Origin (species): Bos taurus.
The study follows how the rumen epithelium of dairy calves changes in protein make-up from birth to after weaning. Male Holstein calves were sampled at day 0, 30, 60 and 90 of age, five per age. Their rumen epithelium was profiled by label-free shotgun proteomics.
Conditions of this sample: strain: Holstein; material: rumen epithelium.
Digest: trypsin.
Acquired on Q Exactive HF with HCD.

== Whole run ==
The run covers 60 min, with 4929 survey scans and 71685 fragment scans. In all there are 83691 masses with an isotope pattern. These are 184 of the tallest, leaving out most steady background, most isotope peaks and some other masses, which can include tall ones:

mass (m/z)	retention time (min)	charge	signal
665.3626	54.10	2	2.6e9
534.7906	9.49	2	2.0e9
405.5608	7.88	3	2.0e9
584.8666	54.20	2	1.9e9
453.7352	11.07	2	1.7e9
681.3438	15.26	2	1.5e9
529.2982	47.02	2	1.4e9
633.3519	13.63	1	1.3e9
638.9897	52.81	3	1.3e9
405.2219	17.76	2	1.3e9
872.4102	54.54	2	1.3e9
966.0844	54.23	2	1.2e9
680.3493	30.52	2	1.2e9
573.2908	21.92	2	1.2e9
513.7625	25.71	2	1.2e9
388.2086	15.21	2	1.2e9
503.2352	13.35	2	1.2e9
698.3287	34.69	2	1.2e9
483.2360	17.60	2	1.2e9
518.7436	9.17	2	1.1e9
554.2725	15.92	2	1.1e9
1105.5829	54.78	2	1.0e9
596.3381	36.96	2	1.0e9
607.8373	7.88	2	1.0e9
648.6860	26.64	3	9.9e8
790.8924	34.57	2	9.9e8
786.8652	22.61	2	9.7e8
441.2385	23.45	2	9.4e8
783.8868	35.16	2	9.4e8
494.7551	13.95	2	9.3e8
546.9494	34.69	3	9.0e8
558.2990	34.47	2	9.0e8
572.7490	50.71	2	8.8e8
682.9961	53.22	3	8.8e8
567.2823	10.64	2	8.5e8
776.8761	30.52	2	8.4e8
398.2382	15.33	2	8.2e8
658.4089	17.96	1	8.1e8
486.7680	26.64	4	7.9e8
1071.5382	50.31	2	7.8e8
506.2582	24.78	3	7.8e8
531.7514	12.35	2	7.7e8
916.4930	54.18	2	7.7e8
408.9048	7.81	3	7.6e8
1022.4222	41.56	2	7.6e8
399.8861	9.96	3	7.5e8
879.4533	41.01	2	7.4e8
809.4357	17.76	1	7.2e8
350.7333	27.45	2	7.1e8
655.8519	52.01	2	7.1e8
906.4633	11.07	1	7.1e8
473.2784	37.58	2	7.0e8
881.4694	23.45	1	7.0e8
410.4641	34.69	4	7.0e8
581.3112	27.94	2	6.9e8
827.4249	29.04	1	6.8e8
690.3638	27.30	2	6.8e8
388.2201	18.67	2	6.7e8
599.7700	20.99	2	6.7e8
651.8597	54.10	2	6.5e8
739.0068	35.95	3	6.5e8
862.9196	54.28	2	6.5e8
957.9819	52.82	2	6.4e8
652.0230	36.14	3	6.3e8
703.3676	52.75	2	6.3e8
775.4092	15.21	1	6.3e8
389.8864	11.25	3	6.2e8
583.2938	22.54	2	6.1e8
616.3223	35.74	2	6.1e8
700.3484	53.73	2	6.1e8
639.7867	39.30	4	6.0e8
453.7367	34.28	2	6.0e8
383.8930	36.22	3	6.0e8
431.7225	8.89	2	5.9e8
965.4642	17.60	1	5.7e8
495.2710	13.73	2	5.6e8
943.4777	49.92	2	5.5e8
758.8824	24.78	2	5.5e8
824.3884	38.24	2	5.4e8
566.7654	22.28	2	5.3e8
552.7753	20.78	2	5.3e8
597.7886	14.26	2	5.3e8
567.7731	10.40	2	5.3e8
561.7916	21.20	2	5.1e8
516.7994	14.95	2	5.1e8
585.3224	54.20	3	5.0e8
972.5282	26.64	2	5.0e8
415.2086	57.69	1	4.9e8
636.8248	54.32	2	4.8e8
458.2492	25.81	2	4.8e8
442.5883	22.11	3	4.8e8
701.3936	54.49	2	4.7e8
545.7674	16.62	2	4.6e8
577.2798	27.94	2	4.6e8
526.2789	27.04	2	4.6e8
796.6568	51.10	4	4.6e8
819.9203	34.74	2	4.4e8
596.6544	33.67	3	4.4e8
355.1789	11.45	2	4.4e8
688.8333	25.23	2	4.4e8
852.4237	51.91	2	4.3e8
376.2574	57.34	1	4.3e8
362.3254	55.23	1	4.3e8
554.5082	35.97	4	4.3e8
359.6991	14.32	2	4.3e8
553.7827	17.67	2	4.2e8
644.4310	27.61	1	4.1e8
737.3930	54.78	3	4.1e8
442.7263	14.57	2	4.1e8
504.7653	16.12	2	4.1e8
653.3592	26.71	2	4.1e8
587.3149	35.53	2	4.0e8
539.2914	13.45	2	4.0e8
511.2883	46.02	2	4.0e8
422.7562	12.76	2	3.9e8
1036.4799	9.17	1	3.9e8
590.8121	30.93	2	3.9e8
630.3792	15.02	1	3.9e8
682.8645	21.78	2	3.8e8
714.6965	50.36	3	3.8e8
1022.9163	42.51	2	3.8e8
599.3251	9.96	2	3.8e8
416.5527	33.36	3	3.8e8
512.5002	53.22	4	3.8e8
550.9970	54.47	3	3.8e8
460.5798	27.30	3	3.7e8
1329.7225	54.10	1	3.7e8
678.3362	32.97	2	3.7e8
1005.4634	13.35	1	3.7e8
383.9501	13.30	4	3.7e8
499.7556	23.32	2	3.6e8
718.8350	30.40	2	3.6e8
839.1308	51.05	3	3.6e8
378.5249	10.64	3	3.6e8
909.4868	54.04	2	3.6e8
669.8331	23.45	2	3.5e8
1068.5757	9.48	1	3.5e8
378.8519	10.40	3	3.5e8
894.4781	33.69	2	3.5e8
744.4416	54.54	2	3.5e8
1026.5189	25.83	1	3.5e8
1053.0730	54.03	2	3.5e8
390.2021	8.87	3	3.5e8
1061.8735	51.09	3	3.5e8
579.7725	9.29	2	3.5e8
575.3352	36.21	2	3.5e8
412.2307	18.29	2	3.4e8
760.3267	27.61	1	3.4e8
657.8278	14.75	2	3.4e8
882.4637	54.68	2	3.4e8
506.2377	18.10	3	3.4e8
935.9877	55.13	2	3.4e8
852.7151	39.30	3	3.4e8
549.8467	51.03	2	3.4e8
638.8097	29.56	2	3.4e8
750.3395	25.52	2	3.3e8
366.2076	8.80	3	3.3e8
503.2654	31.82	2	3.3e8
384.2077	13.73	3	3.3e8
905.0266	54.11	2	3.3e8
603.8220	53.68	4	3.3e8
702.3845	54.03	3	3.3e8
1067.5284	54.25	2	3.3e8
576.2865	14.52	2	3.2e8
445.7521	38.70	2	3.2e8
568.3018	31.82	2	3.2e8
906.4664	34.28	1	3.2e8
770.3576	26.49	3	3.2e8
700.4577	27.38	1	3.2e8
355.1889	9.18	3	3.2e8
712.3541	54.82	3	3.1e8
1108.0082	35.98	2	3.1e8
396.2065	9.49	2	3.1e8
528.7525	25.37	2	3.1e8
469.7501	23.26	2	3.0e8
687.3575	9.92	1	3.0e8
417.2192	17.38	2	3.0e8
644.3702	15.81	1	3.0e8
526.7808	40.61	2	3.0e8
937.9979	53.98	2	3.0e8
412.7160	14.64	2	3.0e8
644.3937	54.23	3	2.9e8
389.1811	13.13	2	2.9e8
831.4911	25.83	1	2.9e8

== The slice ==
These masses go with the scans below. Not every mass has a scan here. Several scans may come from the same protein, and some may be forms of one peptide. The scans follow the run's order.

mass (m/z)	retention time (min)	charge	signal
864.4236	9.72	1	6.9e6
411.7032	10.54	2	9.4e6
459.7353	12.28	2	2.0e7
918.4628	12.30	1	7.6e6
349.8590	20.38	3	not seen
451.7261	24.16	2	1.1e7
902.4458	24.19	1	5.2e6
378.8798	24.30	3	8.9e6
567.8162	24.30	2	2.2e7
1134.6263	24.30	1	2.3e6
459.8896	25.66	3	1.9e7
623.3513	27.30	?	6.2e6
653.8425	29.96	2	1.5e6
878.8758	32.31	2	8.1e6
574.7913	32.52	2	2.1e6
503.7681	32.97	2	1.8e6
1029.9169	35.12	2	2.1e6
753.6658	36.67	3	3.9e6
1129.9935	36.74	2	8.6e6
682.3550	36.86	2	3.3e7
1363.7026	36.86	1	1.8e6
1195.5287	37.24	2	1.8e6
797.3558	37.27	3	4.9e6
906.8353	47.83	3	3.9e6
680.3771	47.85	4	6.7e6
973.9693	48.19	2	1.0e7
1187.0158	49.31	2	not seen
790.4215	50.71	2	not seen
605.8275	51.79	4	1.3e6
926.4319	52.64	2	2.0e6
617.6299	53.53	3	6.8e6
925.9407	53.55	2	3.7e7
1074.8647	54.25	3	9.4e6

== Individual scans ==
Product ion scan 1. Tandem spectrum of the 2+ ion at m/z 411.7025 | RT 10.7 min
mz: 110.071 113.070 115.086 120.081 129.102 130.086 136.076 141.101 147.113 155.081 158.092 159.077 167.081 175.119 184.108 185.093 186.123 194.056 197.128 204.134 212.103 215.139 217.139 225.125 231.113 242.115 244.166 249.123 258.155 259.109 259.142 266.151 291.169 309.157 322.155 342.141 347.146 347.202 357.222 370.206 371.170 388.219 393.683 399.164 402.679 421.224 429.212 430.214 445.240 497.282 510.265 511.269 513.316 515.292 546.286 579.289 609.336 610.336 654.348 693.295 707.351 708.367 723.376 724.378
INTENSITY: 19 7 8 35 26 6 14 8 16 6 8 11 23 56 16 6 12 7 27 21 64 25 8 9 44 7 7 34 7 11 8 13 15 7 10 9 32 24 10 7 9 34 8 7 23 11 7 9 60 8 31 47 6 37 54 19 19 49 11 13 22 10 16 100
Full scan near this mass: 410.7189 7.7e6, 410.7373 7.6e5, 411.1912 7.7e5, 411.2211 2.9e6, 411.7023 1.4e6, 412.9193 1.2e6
What it could be:
  EFTGPSGK [near certain, 99%]
Annotation:
- imm. F, 120.081
- y1-H2O, 129.102
- y1-NH3, 130.086
- y1, 147.113
- y2-H2O, 186.123
- y2, 204.134
- int(GPS), 242.115
- a2, 249.123
- b2-H2O, 259.109
- y3, 291.169
- y4-H2O, 370.206
- y4, 388.219
- y5, 445.240
- y6, 546.286

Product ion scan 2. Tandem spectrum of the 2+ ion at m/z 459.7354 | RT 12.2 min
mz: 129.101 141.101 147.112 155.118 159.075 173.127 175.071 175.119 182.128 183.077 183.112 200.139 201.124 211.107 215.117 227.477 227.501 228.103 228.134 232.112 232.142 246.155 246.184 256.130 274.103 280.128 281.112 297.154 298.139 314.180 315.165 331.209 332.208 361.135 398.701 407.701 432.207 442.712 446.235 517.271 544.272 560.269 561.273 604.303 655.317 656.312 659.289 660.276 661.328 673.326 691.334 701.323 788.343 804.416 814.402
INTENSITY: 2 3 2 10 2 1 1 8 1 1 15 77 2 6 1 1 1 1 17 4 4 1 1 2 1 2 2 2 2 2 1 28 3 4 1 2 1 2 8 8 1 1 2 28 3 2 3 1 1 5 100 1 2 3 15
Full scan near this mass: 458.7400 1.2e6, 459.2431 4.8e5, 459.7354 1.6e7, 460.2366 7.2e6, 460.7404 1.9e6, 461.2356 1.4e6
What it could be:
  NLSSADVGR [near certain, 99%]
Annotation:
- int(SA), 159.075
- int(LS-CO), 173.127
- int(SS), 175.071
- y1, 175.119
- int(LS-H2O), 183.112
- a2, 200.139
- int(LS), 201.124
- b2-NH3, 211.107
- y2-NH3, 215.117
- b2, 228.134
- y2, 232.142
- int(SAD), 274.103
- b3-H2O, 297.154
- b3-NH3, 298.139
- y3-NH3, 314.180
- b3, 315.165
- y3, 331.209
- int(SSAD), 361.135
- y4, 446.235
- y5, 517.271
- y6, 604.303
- y7-H2O, 673.326
- y7, 691.334
- y8, 804.416

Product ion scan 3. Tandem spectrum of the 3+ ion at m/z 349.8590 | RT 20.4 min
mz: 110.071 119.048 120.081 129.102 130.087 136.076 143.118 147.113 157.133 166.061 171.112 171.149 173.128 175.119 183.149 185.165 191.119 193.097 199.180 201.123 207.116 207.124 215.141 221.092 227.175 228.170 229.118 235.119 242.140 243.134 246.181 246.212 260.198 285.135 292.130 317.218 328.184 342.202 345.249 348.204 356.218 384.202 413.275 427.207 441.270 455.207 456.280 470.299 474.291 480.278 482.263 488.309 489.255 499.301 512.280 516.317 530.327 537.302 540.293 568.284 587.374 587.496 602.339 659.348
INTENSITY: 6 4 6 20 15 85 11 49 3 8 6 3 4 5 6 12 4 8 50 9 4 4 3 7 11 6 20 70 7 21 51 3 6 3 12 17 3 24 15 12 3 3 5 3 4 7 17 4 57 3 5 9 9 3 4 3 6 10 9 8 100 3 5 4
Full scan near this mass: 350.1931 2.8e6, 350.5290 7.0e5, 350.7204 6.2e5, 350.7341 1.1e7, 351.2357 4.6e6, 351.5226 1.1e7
What it could be:
  PHIYGYAVK [near certain, 99%]
Annotation:
- imm. H, 110.071
- y1-H2O, 129.102
- y1-NH3, 130.087
- imm. Y, 136.076
- y1, 147.113
- a2, 207.124
- y2-H2O, 228.170
- b2, 235.119
- y2, 246.181
- int(GYA), 292.130
- y3, 317.218
- b3, 348.204
- y4, 480.278
- y5, 537.302
- a5, 540.293
- b5, 568.284

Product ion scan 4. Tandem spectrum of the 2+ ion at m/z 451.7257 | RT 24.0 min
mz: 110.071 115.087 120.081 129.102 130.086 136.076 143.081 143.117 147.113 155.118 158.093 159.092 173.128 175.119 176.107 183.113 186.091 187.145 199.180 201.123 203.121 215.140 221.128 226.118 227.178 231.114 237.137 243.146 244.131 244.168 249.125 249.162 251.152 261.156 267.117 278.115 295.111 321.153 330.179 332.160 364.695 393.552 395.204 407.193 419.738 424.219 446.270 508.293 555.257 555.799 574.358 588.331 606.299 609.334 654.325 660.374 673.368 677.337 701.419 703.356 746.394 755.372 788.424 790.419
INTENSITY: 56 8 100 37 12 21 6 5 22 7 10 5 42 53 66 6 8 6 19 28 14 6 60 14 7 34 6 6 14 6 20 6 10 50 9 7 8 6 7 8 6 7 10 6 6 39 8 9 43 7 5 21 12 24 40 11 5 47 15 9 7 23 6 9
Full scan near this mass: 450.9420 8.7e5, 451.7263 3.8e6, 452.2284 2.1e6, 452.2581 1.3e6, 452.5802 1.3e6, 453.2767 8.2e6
What it could be:
  FTVMYNK [near certain, 99%]
Annotation:
- imm. F, 120.081
- y1-H2O, 129.102
- y1-NH3, 130.086
- imm. Y, 136.076
- y1, 147.113
- int(TV-CO), 173.128
- int(TV-H2O), 183.113
- int(TV), 201.123
- a2, 221.128
- b2-H2O, 231.114
- y2-H2O, 243.146
- y2-NH3, 244.131
- b2, 249.125
- y2, 261.156
- int(MY-CO), 267.117
- int(YN), 278.115
- int(MY), 295.111
- b3-H2O, 330.179
- y3-NH3, 407.193
- y3, 424.219
- y4, 555.257
- y5, 654.325
- y6, 755.372

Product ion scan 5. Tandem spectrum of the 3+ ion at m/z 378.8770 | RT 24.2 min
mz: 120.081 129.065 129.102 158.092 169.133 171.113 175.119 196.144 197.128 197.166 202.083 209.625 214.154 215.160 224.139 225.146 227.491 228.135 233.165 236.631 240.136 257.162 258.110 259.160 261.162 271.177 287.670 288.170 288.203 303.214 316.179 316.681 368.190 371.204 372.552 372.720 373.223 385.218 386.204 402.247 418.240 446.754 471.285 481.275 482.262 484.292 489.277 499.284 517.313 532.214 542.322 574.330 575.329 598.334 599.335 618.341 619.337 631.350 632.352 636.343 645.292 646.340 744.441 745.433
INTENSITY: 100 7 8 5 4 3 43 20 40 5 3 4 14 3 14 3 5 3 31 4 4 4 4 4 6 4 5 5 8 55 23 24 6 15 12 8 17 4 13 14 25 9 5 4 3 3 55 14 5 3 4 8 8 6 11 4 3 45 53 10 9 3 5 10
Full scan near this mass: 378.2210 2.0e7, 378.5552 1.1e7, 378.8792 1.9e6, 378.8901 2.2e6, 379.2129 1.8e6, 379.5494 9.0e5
What it could be:
  KQELFSNLR [very likely, 90%]
Annotation:
- b2-H2O 2+, 120.081
- y1-NH3, 158.092
- y1, 175.119
- y4-NH3 2+, 236.631
- b2-NH3, 240.136
- b2, 257.162
- y2-NH3, 271.177
- y2, 288.203
- b3-H2O, 368.190
- y3-NH3, 385.218
- b3, 386.204
- y3, 402.247
- b4-H2O, 481.275
- b4-NH3, 482.262
- y4, 489.277
- b4, 499.284
- y5-H2O, 618.341
- y5, 636.343
Probable second peptide in the scan: QIFLGGVDKR [z=3] - y2 303.214, y3 418.240, y4 517.313, y5 574.330, y6 631.350, y7 744.441

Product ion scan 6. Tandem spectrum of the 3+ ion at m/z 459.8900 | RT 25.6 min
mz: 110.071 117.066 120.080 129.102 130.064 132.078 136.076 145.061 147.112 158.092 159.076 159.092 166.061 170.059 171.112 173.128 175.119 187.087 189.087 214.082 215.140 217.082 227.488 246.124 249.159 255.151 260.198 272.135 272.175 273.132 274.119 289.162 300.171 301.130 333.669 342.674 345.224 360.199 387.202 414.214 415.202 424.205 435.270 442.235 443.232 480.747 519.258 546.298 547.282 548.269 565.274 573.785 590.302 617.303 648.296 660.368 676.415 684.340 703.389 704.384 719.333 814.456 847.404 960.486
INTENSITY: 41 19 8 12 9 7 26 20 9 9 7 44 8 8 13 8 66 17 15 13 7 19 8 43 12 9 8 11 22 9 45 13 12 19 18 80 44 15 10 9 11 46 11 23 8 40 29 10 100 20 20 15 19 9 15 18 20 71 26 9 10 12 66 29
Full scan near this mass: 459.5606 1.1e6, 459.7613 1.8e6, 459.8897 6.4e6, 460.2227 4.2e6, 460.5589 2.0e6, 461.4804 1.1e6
What it could be:
  GSSWLYHSDAVR [near certain, 99%]
Annotation:
- imm. H, 110.071
- a2, 117.066
- imm. Y, 136.076
- b2, 145.061
- y1-NH3, 158.092
- imm. W, 159.092
- int(AV), 171.112
- y1, 175.119
- b3-H2O, 214.082
- int(SW-CO), 246.124
- int(WL-CO), 272.175
- int(YH-CO), 273.132
- int(SW), 274.119
- int(WL), 300.171
- int(YH), 301.130
- y6-H2O 2+, 333.669
- y6 2+, 342.674
- y3, 345.224
- int(SWL), 387.202
- int(LYH), 414.214
- y7-H2O 2+, 415.202
- y7 2+, 424.205
- y4-H2O, 442.235
- y8 2+, 480.747
- y5, 547.282
- y9-NH3 2+, 565.274
- y9 2+, 573.785
- y10 2+, 617.303
- y6, 684.340
- y7, 847.404
- y8, 960.486

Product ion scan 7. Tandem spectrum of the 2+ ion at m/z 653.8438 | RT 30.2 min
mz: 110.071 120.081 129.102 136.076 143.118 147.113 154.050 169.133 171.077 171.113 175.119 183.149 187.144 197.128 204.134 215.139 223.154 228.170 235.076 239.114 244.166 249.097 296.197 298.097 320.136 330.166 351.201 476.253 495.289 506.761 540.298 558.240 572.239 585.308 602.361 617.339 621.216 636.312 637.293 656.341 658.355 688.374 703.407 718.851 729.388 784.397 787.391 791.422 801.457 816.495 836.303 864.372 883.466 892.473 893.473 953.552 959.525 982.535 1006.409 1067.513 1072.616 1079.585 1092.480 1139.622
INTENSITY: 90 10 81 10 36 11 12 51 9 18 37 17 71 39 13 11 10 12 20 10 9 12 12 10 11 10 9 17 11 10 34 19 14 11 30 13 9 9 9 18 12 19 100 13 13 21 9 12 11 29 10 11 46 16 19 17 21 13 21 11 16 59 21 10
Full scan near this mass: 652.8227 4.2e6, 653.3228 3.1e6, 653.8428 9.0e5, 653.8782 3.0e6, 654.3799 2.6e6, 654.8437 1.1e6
What it could be:
  SM[Oxidation]LGTLAGANSLR [very likely, 90%]
Annotation:
- b2-CH4SO, 171.077
- y1, 175.119
- b2, 235.076
- y6, 617.339
- y7, 688.374
- y8, 801.457
- y10, 959.525
- y11, 1072.616

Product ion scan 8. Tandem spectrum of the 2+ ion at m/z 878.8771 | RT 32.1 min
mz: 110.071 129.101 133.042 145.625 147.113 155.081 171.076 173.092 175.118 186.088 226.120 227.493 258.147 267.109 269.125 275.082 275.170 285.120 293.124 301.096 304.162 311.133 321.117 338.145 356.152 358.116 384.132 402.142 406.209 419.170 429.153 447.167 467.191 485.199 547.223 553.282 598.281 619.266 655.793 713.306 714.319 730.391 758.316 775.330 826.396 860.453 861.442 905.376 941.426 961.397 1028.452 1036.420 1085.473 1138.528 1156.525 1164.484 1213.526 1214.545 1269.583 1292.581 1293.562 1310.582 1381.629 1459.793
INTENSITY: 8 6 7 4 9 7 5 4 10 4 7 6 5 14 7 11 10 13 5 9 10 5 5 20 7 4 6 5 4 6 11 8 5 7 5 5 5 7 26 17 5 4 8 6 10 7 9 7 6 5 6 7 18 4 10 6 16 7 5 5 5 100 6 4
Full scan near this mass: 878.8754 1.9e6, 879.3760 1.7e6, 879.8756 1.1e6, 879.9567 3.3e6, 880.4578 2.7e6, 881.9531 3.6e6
What it could be:
  GGC[Carbamidomethyl]TAPGAGSDIC[Carbamidomethyl]FMQK [near certain, 99%]
Annotation:
- y1-H2O, 129.101
- imm. C(cam), 133.042
- y1, 147.113
- int(PG), 155.081
- int(TA), 173.092
- int(GAG), 186.088
- int(APG), 226.120
- y2-NH3, 258.147
- b3, 275.082
- y2, 275.170
- b4-H2O, 358.116
- y3, 406.209
- a5, 419.170
- b5-H2O, 429.153
- b5, 447.167
- int(PGAGSD), 485.199
- y4, 553.282
- y12 2+, 655.793
- y5, 713.306
- y6, 826.396
- y7, 941.426
- y8, 1028.452
- y9, 1085.473
- y10, 1156.525
- y11, 1213.526
- y12-H2O, 1292.581
- y12-NH3, 1293.562
- y12, 1310.582
- y13, 1381.629

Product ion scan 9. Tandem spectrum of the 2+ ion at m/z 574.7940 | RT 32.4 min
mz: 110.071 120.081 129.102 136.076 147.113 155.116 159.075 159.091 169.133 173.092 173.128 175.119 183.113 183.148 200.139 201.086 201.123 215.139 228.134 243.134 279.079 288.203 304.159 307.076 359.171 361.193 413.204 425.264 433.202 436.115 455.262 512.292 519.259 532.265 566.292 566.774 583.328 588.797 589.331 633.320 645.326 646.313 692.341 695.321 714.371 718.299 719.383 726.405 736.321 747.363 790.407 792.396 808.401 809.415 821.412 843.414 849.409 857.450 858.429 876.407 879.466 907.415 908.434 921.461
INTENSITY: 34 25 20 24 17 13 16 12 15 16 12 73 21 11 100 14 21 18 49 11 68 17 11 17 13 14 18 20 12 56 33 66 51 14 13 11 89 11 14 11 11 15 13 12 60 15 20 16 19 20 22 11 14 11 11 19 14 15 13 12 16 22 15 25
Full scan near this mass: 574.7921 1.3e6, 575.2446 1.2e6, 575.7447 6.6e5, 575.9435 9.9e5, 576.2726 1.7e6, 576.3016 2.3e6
What it could be:
  NLMASLPGM[Oxidation]AK [near certain, 98%]
Annotation:
- y1-H2O, 129.102
- y1, 147.113
- a2, 200.139
- y2-NH3, 201.123
- b2, 228.134
- b3, 359.171
- y5-CH4SO, 455.262
- y5, 519.259
- y7, 719.383
- y8, 790.407
- y9-CH4SO, 857.450
- y9, 921.461
Probable second peptide in the scan: ERDFTSLENTVEER [z=3] - y1 175.119, y2 304.159, y3 433.202, y5 633.320, b6 736.321, y6 747.363, b7 849.409, y7 876.407

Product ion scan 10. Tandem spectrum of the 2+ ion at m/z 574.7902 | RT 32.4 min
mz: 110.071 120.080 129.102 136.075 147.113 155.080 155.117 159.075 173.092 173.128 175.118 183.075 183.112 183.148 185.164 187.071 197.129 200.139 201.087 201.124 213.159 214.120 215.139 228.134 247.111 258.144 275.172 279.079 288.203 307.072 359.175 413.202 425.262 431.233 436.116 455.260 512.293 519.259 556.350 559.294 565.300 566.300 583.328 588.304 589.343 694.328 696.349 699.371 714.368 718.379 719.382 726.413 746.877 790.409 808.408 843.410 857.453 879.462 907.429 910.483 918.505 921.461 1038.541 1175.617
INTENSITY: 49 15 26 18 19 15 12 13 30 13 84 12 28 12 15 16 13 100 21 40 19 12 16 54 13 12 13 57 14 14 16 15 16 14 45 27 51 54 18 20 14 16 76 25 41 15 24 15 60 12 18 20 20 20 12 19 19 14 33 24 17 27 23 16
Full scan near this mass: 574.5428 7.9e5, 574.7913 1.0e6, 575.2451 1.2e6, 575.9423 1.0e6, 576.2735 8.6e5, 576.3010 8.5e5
The same precursor as scan 9 and at about the same time. Shared peaks include that scan's b2, b3, y1, y5, y7, y8 and y9.
What it could be:
  NLMASLPGM[Oxidation]AK [near certain, 98%]
Annotation:
- y1-H2O, 129.102
- y1, 147.113
- a2, 200.139
- y2-NH3, 201.124
- b2, 228.134
- b3, 359.175
- y5-CH4SO, 455.260
- y5, 519.259
- y7, 719.382
- y8-CH4SO, 726.413
- y8, 790.409
- y9-CH4SO, 857.453
- y9, 921.461

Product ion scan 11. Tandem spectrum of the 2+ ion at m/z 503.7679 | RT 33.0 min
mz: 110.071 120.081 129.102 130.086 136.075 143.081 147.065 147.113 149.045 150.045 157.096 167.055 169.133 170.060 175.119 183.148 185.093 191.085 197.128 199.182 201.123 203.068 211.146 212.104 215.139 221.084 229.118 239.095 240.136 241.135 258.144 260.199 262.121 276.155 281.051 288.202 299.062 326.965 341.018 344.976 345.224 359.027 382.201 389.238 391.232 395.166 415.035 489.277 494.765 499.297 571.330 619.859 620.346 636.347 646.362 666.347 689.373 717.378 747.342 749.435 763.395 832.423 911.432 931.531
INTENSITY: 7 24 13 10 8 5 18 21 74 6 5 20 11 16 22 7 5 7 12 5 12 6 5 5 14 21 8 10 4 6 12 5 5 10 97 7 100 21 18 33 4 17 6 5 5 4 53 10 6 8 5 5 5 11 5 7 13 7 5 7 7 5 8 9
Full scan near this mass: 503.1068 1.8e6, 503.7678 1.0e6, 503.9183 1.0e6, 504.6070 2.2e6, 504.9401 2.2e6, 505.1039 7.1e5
Compared with scan 5, the neutral mass is about 128.09 Da lighter. Shared peaks include that scan's y1, y2, y4 and y5.
What it could be:
  QELFSNLR [very likely, 85%]
  ELPSFVGEK picked at isotope +1 [long shot, 5%]
Another sequence also explains some of the peaks.
Annotation (best match):
- imm. F, 120.081
- y1, 175.119
- y2, 288.202
- y4, 489.277
- parent-H2O 2+, 494.765
- y5, 636.347
- y6, 749.435
- b7, 832.423

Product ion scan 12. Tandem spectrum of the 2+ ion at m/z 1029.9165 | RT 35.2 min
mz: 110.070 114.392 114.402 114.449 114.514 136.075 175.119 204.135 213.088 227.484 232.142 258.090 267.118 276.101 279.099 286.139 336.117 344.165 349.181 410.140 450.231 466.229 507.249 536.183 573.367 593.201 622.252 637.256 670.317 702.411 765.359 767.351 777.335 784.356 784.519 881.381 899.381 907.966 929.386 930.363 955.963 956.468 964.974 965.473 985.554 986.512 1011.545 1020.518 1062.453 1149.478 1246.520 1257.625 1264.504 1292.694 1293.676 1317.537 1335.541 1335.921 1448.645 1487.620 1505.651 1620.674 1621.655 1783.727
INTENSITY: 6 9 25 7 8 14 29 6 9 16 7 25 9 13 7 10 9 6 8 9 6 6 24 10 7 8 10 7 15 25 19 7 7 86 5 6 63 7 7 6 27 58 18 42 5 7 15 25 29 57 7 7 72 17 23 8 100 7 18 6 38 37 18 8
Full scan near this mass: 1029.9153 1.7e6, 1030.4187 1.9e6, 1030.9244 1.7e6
What it could be:
  GSMYDGLADSYN[Deamidated]NYGTSSR [near certain, 98%]
Annotation:
- imm. Y, 136.075
- y1, 175.119
- b3-H2O, 258.090
- b3, 276.101
- int(YD), 279.099
- int(DGL), 286.139
- int(YDG), 336.117
- y3, 349.181
- int(MYD), 410.140
- y4, 450.231
- y5, 507.249
- b5-H2O, 536.183
- b6-H2O, 593.201
- y6, 670.317
- b8-H2O, 777.335
- y7, 784.356
- y8-H2O, 881.381
- y8, 899.381
- y9, 1062.453
- y10, 1149.478
- y11, 1264.504
- y12-H2O, 1317.537
- y12, 1335.541
- y13, 1448.645
- y14-H2O, 1487.620
- y14, 1505.651
- y15, 1620.674
- y16, 1783.727

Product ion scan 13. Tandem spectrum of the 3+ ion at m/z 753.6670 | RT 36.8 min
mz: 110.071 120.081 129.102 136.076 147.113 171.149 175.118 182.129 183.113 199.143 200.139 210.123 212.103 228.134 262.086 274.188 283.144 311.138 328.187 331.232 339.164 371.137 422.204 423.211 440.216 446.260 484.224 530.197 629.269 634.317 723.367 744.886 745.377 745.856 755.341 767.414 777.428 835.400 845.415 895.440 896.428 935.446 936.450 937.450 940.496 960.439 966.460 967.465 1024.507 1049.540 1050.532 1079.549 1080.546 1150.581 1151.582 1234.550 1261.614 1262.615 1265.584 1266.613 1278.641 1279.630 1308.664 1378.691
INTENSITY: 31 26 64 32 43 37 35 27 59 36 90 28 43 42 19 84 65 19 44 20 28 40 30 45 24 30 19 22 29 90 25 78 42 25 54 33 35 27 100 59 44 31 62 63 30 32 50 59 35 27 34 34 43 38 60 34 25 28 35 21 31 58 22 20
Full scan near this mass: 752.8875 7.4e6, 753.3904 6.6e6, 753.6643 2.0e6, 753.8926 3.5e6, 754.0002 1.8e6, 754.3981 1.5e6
What it could be:
  FYPSGC[Carbamidomethyl]QVTC[Carbamidomethyl]VDPNPNFEK [very likely, 90%]
Annotation:
- imm. F, 120.081
- y1-H2O, 129.102
- imm. Y, 136.076
- y1, 147.113
- a2, 283.144
- b2, 311.138
- y7 2+, 423.211
- y5, 634.317
- y7, 845.415
- y8, 960.439

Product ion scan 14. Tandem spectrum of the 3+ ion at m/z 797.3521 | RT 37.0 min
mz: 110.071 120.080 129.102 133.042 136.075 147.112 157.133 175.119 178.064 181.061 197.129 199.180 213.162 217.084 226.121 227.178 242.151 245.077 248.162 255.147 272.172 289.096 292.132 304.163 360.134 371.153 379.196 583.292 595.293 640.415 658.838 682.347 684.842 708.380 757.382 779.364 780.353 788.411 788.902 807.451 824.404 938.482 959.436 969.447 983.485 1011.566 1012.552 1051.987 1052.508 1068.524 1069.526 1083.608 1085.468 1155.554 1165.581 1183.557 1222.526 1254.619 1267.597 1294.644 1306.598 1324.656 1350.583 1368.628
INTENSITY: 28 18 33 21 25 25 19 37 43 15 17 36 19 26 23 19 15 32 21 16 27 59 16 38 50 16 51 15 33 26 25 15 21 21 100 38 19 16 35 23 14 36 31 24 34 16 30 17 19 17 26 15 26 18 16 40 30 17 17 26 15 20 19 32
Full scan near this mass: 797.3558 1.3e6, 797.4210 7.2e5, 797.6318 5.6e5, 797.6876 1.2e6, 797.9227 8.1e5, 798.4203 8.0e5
What it could be:
  C[Carbamidomethyl]QAIGAYYIQHTC[Carbamidomethyl]FQDESAK [very likely, 90%]
Annotation:
- imm. H, 110.071
- imm. F, 120.080
- y1-H2O, 129.102
- a1, 133.042
- imm. Y, 136.075
- y1, 147.112
- b2, 289.096
- b3, 360.134
- y16 2+, 959.436
- y9, 1085.468
- y10, 1222.526
- y11, 1350.583

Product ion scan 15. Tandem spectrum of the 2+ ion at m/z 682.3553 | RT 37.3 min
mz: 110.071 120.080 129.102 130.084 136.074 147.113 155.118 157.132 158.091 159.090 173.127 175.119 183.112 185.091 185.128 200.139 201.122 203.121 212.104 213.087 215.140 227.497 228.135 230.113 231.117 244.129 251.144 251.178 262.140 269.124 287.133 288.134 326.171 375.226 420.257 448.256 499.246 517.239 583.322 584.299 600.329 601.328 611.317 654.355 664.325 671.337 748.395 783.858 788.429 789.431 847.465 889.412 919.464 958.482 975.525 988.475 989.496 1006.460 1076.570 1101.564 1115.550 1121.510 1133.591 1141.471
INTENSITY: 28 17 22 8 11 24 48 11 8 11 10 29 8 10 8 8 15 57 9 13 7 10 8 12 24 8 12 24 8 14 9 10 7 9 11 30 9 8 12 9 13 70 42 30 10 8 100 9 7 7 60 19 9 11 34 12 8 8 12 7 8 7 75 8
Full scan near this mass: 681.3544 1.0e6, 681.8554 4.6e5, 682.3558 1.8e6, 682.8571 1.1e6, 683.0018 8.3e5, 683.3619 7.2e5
What it could be:
  VMGTQVFPEVTR [near certain, 99%]
Annotation:
- imm. F, 120.080
- y1-NH3, 158.091
- int(VT-CO), 173.127
- y1, 175.119
- int(VT-H2O), 183.112
- int(QV-CO), 200.139
- int(VT), 201.122
- a2, 203.121
- int(TQ-H2O), 212.104
- int(QV), 228.135
- int(TQ), 230.113
- b2, 231.117
- int(GTQ-H2O), 269.124
- int(GTQ), 287.133
- b3, 288.134
- int(PEV), 326.171
- b5, 517.239
- y5-H2O, 583.322
- y5-NH3, 584.299
- y5, 601.328
- y6, 748.395
- y7, 847.465
- y8, 975.525
- y9, 1076.570
- y10, 1133.591

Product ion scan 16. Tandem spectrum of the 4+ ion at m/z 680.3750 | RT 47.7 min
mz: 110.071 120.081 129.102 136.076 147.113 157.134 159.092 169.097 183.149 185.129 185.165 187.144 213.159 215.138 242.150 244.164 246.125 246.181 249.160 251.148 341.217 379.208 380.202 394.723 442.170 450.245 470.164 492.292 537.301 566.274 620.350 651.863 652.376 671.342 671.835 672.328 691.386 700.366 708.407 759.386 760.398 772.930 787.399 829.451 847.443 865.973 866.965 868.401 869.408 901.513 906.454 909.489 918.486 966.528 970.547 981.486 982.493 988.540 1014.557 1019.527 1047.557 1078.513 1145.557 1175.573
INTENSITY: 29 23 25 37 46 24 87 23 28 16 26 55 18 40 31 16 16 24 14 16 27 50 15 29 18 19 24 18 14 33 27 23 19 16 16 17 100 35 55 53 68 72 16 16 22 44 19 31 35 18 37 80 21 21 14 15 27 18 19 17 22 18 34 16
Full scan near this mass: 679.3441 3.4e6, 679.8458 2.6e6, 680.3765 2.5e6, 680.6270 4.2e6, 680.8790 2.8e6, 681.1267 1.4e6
Against scan 3, this peptide measures about 1670.92 Da heavier. Shared peaks include that scan's y1, y2 and y5.
What it could be:
  LQHLQAPLSWELVRPHIYGYAVK [near certain, 99%]
Annotation:
- imm. H, 110.071
- y1-H2O, 129.102
- imm. Y, 136.076
- y1, 147.113
- imm. W, 159.092
- int(AP), 169.097
- int(LV-CO), 185.165
- int(LV), 213.159
- b2, 242.150
- y2, 246.181
- int(HL), 251.148
- b3, 379.208
- b7 2+, 394.723
- int(HLQA), 450.245
- b4, 492.292
- y5, 537.301
- b5, 620.350
- y11 2+, 651.863
- b6, 691.386
- y6, 700.366
- y12 2+, 708.407
- y13 2+, 772.930
- y14 2+, 865.973
- b8, 901.513
- y15 2+, 909.489
- b9-H2O, 970.547
- y17 2+, 1014.557
- y9, 1047.557

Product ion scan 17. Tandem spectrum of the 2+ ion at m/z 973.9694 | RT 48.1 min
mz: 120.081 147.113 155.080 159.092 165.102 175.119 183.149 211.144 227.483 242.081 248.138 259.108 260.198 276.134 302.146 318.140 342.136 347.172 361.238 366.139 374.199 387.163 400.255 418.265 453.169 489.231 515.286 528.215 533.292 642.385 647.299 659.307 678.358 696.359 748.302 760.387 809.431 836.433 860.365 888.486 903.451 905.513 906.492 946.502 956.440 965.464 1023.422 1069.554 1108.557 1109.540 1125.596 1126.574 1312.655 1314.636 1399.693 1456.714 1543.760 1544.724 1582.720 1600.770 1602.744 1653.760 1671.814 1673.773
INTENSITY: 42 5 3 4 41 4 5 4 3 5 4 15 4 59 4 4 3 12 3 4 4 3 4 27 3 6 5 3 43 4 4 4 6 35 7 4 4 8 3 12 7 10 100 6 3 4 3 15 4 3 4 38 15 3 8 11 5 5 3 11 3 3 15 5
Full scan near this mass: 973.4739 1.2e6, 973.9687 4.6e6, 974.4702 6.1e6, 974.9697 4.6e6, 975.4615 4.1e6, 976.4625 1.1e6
What it could be:
  FQAGSGSWGYPIYN[Deamidated]GTLK [near certain, 99%]
Annotation:
- imm. F, 120.081
- y1, 147.113
- imm. W, 159.092
- int(PI-CO), 183.149
- int(PI), 211.144
- a2, 248.138
- b2-NH3, 259.108
- y2, 260.198
- b2, 276.134
- b3, 347.172
- y3, 361.238
- b4-NH3, 387.163
- y4-H2O, 400.255
- y4, 418.265
- int(PIYN[Deamidated]), 489.231
- y5-H2O, 515.286
- y5, 533.292
- int(PIYN[Deamidated]GT), 647.299
- y6-H2O, 678.358
- y6, 696.359
- y7, 809.431
- b9-H2O, 860.365
- y8-H2O, 888.486
- y8, 906.492
- parent-NH3 2+, 965.464
- b10-H2O, 1023.422
- y9, 1069.554
- y10-H2O, 1108.557
- y10-NH3, 1109.540
- y10, 1126.574
- y11, 1312.655
- y12, 1399.693
- y13, 1456.714
- y14, 1543.760
- y15, 1600.770
- y16, 1671.814

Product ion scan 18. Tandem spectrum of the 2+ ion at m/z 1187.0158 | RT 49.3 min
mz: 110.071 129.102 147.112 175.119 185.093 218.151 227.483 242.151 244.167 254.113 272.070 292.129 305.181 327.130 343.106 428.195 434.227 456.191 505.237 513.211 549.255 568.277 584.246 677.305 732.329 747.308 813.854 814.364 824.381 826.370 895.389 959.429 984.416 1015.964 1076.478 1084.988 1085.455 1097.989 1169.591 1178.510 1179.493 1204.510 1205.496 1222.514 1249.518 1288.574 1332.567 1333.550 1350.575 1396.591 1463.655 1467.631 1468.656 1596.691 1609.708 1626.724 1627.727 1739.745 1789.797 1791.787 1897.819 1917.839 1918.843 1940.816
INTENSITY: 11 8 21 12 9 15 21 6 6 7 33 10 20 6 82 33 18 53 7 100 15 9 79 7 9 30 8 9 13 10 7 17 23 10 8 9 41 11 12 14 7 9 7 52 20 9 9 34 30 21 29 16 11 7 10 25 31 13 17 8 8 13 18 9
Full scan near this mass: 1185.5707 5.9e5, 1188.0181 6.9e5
Relative to scan 14, this peptide measures about 17.02 Da lighter. Shared peaks include that scan's y1, y9, y10, y11 and y16 2+.
What it could be:
  C[Carbamidomethyl]Q[Ammonia-loss]AIGAYYIQHTC[Carbamidomethyl]FQDESAK [likely, 75%]
Annotation:
- imm. H, 110.071
- y1-H2O, 129.102
- y1, 147.112
- y2, 218.151
- int(IQ), 242.151
- b2, 272.070
- int(GAY), 292.129
- y3, 305.181
- int(YY), 327.130
- b3, 343.106
- a4, 428.195
- y4, 434.227
- b4, 456.191
- b5, 513.211
- y5, 549.255
- int(YYIQ), 568.277
- b6, 584.246
- y6, 677.305
- y12 2+, 732.329
- b7, 747.308
- y13 2+, 813.854
- y7, 824.381
- y14 2+, 895.389
- y16 2+, 959.429
- y8, 984.416
- y17 2+, 1015.964
- y9, 1085.455
- y19-H2O 2+, 1097.989
- parent-NH3 2+, 1178.510
- y10-H2O, 1204.510
- y10-NH3, 1205.496
- y10, 1222.514
- b11, 1288.574
- y11-H2O, 1332.567
- y11-NH3, 1333.550
- y11, 1350.575
- y12, 1463.655
- y13-NH3, 1609.708
- y13, 1626.724
- y13 M+1, 1627.727
- y14, 1789.797
- y16, 1917.839
- y16 M+1, 1918.843

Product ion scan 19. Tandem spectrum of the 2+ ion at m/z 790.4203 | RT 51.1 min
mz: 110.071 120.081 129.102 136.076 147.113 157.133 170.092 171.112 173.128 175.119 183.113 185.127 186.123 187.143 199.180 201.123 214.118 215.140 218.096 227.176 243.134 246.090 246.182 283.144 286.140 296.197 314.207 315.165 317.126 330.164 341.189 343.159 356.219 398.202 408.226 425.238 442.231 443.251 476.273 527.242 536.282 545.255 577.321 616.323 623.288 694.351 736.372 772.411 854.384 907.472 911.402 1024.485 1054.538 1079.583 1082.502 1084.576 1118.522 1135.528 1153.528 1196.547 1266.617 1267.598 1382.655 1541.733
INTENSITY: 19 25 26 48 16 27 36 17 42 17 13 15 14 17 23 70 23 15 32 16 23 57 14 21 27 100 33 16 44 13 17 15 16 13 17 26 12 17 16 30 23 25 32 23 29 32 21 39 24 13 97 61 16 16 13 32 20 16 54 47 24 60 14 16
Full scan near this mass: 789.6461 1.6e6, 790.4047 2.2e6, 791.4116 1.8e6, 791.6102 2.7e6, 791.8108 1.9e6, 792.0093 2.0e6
What it could be:
  LSLLELGC[Carbamidomethyl]GTGANFK [very likely, 90%]
Annotation:
- imm. F, 120.081
- y1-H2O, 129.102
- y1, 147.113
- a2, 173.128
- b2-H2O, 183.113
- b2, 201.123
- b3-H2O, 296.197
- b3, 314.207
- int(LLE), 356.219
- y3, 408.226
- int(SLLE), 443.251
- y5, 536.282
- y7, 694.351
- y8, 854.384
- y9, 911.402
- y10, 1024.485
- y11-H2O, 1135.528
- y11, 1153.528
- y12, 1266.617
Probable second peptide in the scan: NMAIGIDLGTTYSC[Carbamidomethyl]VGVFQHGK [z=3] - b2 246.090, b3 317.126, y5 616.323, y7 772.411, y12 1382.655

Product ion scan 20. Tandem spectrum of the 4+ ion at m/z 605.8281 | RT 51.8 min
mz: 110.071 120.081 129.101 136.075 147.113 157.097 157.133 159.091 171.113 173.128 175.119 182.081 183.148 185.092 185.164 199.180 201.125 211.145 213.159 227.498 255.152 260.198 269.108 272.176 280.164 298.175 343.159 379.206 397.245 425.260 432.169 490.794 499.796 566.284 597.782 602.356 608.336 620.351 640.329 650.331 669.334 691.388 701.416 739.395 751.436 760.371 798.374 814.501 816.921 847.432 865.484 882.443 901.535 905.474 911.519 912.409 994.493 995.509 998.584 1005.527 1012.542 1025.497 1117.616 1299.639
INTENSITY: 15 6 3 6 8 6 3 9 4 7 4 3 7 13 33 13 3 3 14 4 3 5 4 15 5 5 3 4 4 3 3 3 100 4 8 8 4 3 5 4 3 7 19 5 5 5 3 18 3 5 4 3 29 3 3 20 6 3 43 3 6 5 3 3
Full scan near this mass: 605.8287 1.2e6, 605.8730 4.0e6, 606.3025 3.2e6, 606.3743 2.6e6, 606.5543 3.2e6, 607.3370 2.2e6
Relative to scan 16, the neutral mass is about 298.19 Da lighter. Recurring here: that scan's b3, b5 and b6.
What it could be:
  LQHLQAPLSWELVRPHIYGY [likely, 75%]
Annotation:
- imm. H, 110.071
- imm. Y, 136.075
- imm. W, 159.091
- y1, 182.081
- b3, 379.206
- b5, 620.351
- b6, 691.388
- y13 2+, 816.921
- b8, 901.535
- y7, 905.474
- y17-H2O 2+, 1012.542
- y9, 1117.616

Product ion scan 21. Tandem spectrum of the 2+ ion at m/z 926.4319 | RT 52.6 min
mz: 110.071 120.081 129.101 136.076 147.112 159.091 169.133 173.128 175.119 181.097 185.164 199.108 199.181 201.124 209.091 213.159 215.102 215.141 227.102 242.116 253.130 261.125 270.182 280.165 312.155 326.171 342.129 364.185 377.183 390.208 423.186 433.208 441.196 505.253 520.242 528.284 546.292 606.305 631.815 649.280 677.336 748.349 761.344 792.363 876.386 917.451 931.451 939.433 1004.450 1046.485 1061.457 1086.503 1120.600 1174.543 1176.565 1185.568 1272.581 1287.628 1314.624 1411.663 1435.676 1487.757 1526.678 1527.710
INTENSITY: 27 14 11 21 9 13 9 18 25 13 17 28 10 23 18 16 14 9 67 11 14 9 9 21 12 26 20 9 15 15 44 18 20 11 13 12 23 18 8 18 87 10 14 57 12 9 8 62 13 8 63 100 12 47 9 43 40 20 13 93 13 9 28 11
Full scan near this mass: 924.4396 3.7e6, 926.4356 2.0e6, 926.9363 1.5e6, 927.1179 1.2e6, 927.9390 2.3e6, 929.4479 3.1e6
What it could be:
  EPVDPEVFFN[Deamidated]ATGC[Carbamidomethyl]LR [near certain, 99%]
Annotation:
- imm. F, 120.081
- y1, 175.119
- a2, 199.108
- b2-H2O, 209.091
- int(VD), 215.102
- b2, 227.102
- int(PVD), 312.155
- b3, 326.171
- int(DPE), 342.129
- b4-H2O, 423.186
- b4, 441.196
- y4, 505.253
- b5-H2O, 520.242
- y5, 606.305
- b6-H2O, 649.280
- y6, 677.336
- b7-H2O, 748.349
- y7, 792.363
- y8, 939.433
- y9, 1086.503
- y10, 1185.568
- y11, 1314.624
- y12, 1411.663
- y13, 1526.678

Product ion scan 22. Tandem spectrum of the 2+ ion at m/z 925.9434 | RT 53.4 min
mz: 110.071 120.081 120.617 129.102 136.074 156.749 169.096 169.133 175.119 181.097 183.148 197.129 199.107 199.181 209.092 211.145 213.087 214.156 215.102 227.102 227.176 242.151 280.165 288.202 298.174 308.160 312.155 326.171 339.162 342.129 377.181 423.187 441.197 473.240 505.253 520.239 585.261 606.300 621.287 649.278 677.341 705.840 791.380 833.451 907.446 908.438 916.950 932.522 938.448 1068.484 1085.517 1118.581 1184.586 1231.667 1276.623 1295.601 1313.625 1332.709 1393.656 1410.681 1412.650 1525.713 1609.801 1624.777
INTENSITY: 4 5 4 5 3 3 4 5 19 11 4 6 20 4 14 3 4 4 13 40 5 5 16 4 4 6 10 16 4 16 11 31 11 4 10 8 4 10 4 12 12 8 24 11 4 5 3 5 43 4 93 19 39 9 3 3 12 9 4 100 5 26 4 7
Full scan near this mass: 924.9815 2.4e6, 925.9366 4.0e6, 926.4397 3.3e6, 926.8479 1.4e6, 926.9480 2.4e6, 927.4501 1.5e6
Compared with scan 21, this peptide measures about 0.98 Da lighter. Recurring here: that scan's b2, b3, b4, y1, y4, y5 and y6. Moved by the same mass: that scan's y7 to 791.380, y8 to 938.448, y9 to 1085.517, y10 to 1184.586, y11 to 1313.625.
What it could be:
  EPVDPEVFFNATGC[Carbamidomethyl]LR [near certain, 99%]
Annotation:
- imm. F, 120.081
- int(PV-CO), 169.133
- y1, 175.119
- int(PV), 197.129
- a2, 199.107
- b2-H2O, 209.092
- int(DP), 213.087
- int(VD), 215.102
- b2, 227.102
- y2, 288.202
- a3, 298.174
- b3-H2O, 308.160
- int(PVD), 312.155
- b3, 326.171
- int(DPE), 342.129
- b4-H2O, 423.187
- b4, 441.197
- int(PEVF), 473.240
- y4, 505.253
- b5-H2O, 520.239
- y5, 606.300
- b6-H2O, 649.278
- y6, 677.341
- y12 2+, 705.840
- y7, 791.380
- y8, 938.448
- y9-NH3, 1068.484
- y9, 1085.517
- y10, 1184.586
- y11, 1313.625
- y12-NH3, 1393.656
- y12, 1410.681
- y13, 1525.713
- y14, 1624.777

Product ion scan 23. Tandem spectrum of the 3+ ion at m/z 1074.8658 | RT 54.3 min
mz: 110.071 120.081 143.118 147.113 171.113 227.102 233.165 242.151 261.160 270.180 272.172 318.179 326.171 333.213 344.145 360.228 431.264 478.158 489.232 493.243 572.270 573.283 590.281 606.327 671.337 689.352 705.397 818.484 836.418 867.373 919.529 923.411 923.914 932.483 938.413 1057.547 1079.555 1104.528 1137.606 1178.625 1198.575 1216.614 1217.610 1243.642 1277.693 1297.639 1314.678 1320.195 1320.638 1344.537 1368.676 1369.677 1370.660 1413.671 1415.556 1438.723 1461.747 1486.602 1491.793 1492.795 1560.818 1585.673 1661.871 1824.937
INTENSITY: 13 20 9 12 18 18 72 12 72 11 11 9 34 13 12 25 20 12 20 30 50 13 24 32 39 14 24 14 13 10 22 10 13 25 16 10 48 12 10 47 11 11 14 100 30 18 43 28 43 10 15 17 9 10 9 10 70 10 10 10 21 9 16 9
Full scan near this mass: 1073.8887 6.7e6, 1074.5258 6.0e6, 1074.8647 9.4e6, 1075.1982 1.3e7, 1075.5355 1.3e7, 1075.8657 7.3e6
What it could be:
  FIVAAGENMHQVASGSMDVVVC[Carbamidomethyl]TLVLC[Carbamidomethyl]SVK picked at isotope +1 [near certain, 99%]
Annotation:
- imm. H, 110.071
- imm. F, 120.081
- y1, 147.113
- a2, 233.165
- int(VAA), 242.151
- b2, 261.160
- y3, 333.213
- b3, 360.228
- b4, 431.264
- y4, 493.243
- y5, 606.327
- y6, 705.397
- y7, 818.484
- y8, 919.529
- b18 2+, 923.411
- b18 2+ M+1, 923.914
- y9, 1079.555
- y10, 1178.625
- b11, 1198.575
- y11, 1277.693
- b12, 1297.639
- b13, 1368.676
- b13 M+1, 1369.677
- y13, 1491.793
- y13 M+1, 1492.795

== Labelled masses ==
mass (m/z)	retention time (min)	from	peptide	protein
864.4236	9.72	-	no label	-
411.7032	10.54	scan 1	EFTGPSGK	a variant or close relative of METTL7A
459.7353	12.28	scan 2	NLSSADVGR	PKP1
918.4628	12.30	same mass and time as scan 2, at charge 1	NLSSADVGR	PKP1
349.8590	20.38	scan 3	PHIYGYAVK	METTL7A
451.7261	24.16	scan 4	FTVMYNK	METTL7A
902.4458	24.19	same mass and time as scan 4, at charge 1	FTVMYNK	METTL7A
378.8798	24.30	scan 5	KQELFSNLR	METTL7A
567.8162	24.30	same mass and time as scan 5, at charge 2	KQELFSNLR	METTL7A
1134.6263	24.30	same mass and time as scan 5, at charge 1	KQELFSNLR	METTL7A
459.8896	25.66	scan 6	GSSWLYHSDAVR	PKP1
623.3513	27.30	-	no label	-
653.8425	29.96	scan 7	SM[Oxidation]LGTLAGANSLR	PKP1
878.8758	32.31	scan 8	GGC[Carbamidomethyl]TAPGAGSDIC[Carbamidomethyl]FMQK	a variant or close relative of PKP1
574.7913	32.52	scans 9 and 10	NLMASLPGM[Oxidation]AK	PKP1
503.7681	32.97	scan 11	QELFSNLR	METTL7A
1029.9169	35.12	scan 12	GSMYDGLADSYN[Deamidated]NYGTSSR	PKP1
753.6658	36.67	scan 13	FYPSGC[Carbamidomethyl]QVTC[Carbamidomethyl]VDPNPNFEK	METTL7A
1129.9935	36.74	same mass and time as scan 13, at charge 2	FYPSGC[Carbamidomethyl]QVTC[Carbamidomethyl]VDPNPNFEK	METTL7A
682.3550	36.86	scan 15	VMGTQVFPEVTR	PKP1
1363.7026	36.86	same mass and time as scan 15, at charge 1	VMGTQVFPEVTR	PKP1
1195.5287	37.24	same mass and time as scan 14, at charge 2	C[Carbamidomethyl]QAIGAYYIQHTC[Carbamidomethyl]FQDESAK	PKP1
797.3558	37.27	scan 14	C[Carbamidomethyl]QAIGAYYIQHTC[Carbamidomethyl]FQDESAK	PKP1
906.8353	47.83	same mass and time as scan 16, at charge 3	LQHLQAPLSWELVRPHIYGYAVK	METTL7A
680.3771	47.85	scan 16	LQHLQAPLSWELVRPHIYGYAVK	METTL7A
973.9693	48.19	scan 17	FQAGSGSWGYPIYN[Deamidated]GTLK	PKP1
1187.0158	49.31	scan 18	C[Carbamidomethyl]Q[Ammonia-loss]AIGAYYIQHTC[Carbamidomethyl]FQDESAK (uncertain)	PKP1, if the peptide is right
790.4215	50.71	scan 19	LSLLELGC[Carbamidomethyl]GTGANFK	METTL7A
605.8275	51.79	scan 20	LQHLQAPLSWELVRPHIYGY (uncertain)	METTL7A, if the peptide is right
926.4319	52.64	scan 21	EPVDPEVFFN[Deamidated]ATGC[Carbamidomethyl]LR	PKP1
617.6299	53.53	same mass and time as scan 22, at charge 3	EPVDPEVFFNATGC[Carbamidomethyl]LR	PKP1
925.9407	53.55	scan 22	EPVDPEVFFNATGC[Carbamidomethyl]LR	PKP1
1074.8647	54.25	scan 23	FIVAAGENMHQVASGSMDVVVC[Carbamidomethyl]TLVLC[Carbamidomethyl]SVK picked at isotope +1	METTL7A

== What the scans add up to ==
- Scans 1, 3, 4, 5, 11, 13, 16, 19 and 23: 9 peptides of Methyltransferase like 7A (METTL7A, Q3MHK8) or of its close relatives. Scan 20 may belong here too.
- Scans 2, 6, 7, 8, 9, 10, 12, 14, 15, 17, 21 and 22: 10 peptides of Plakophilin-1 (PKP1, Q28161) or of its close relatives. Scan 18 may belong here too.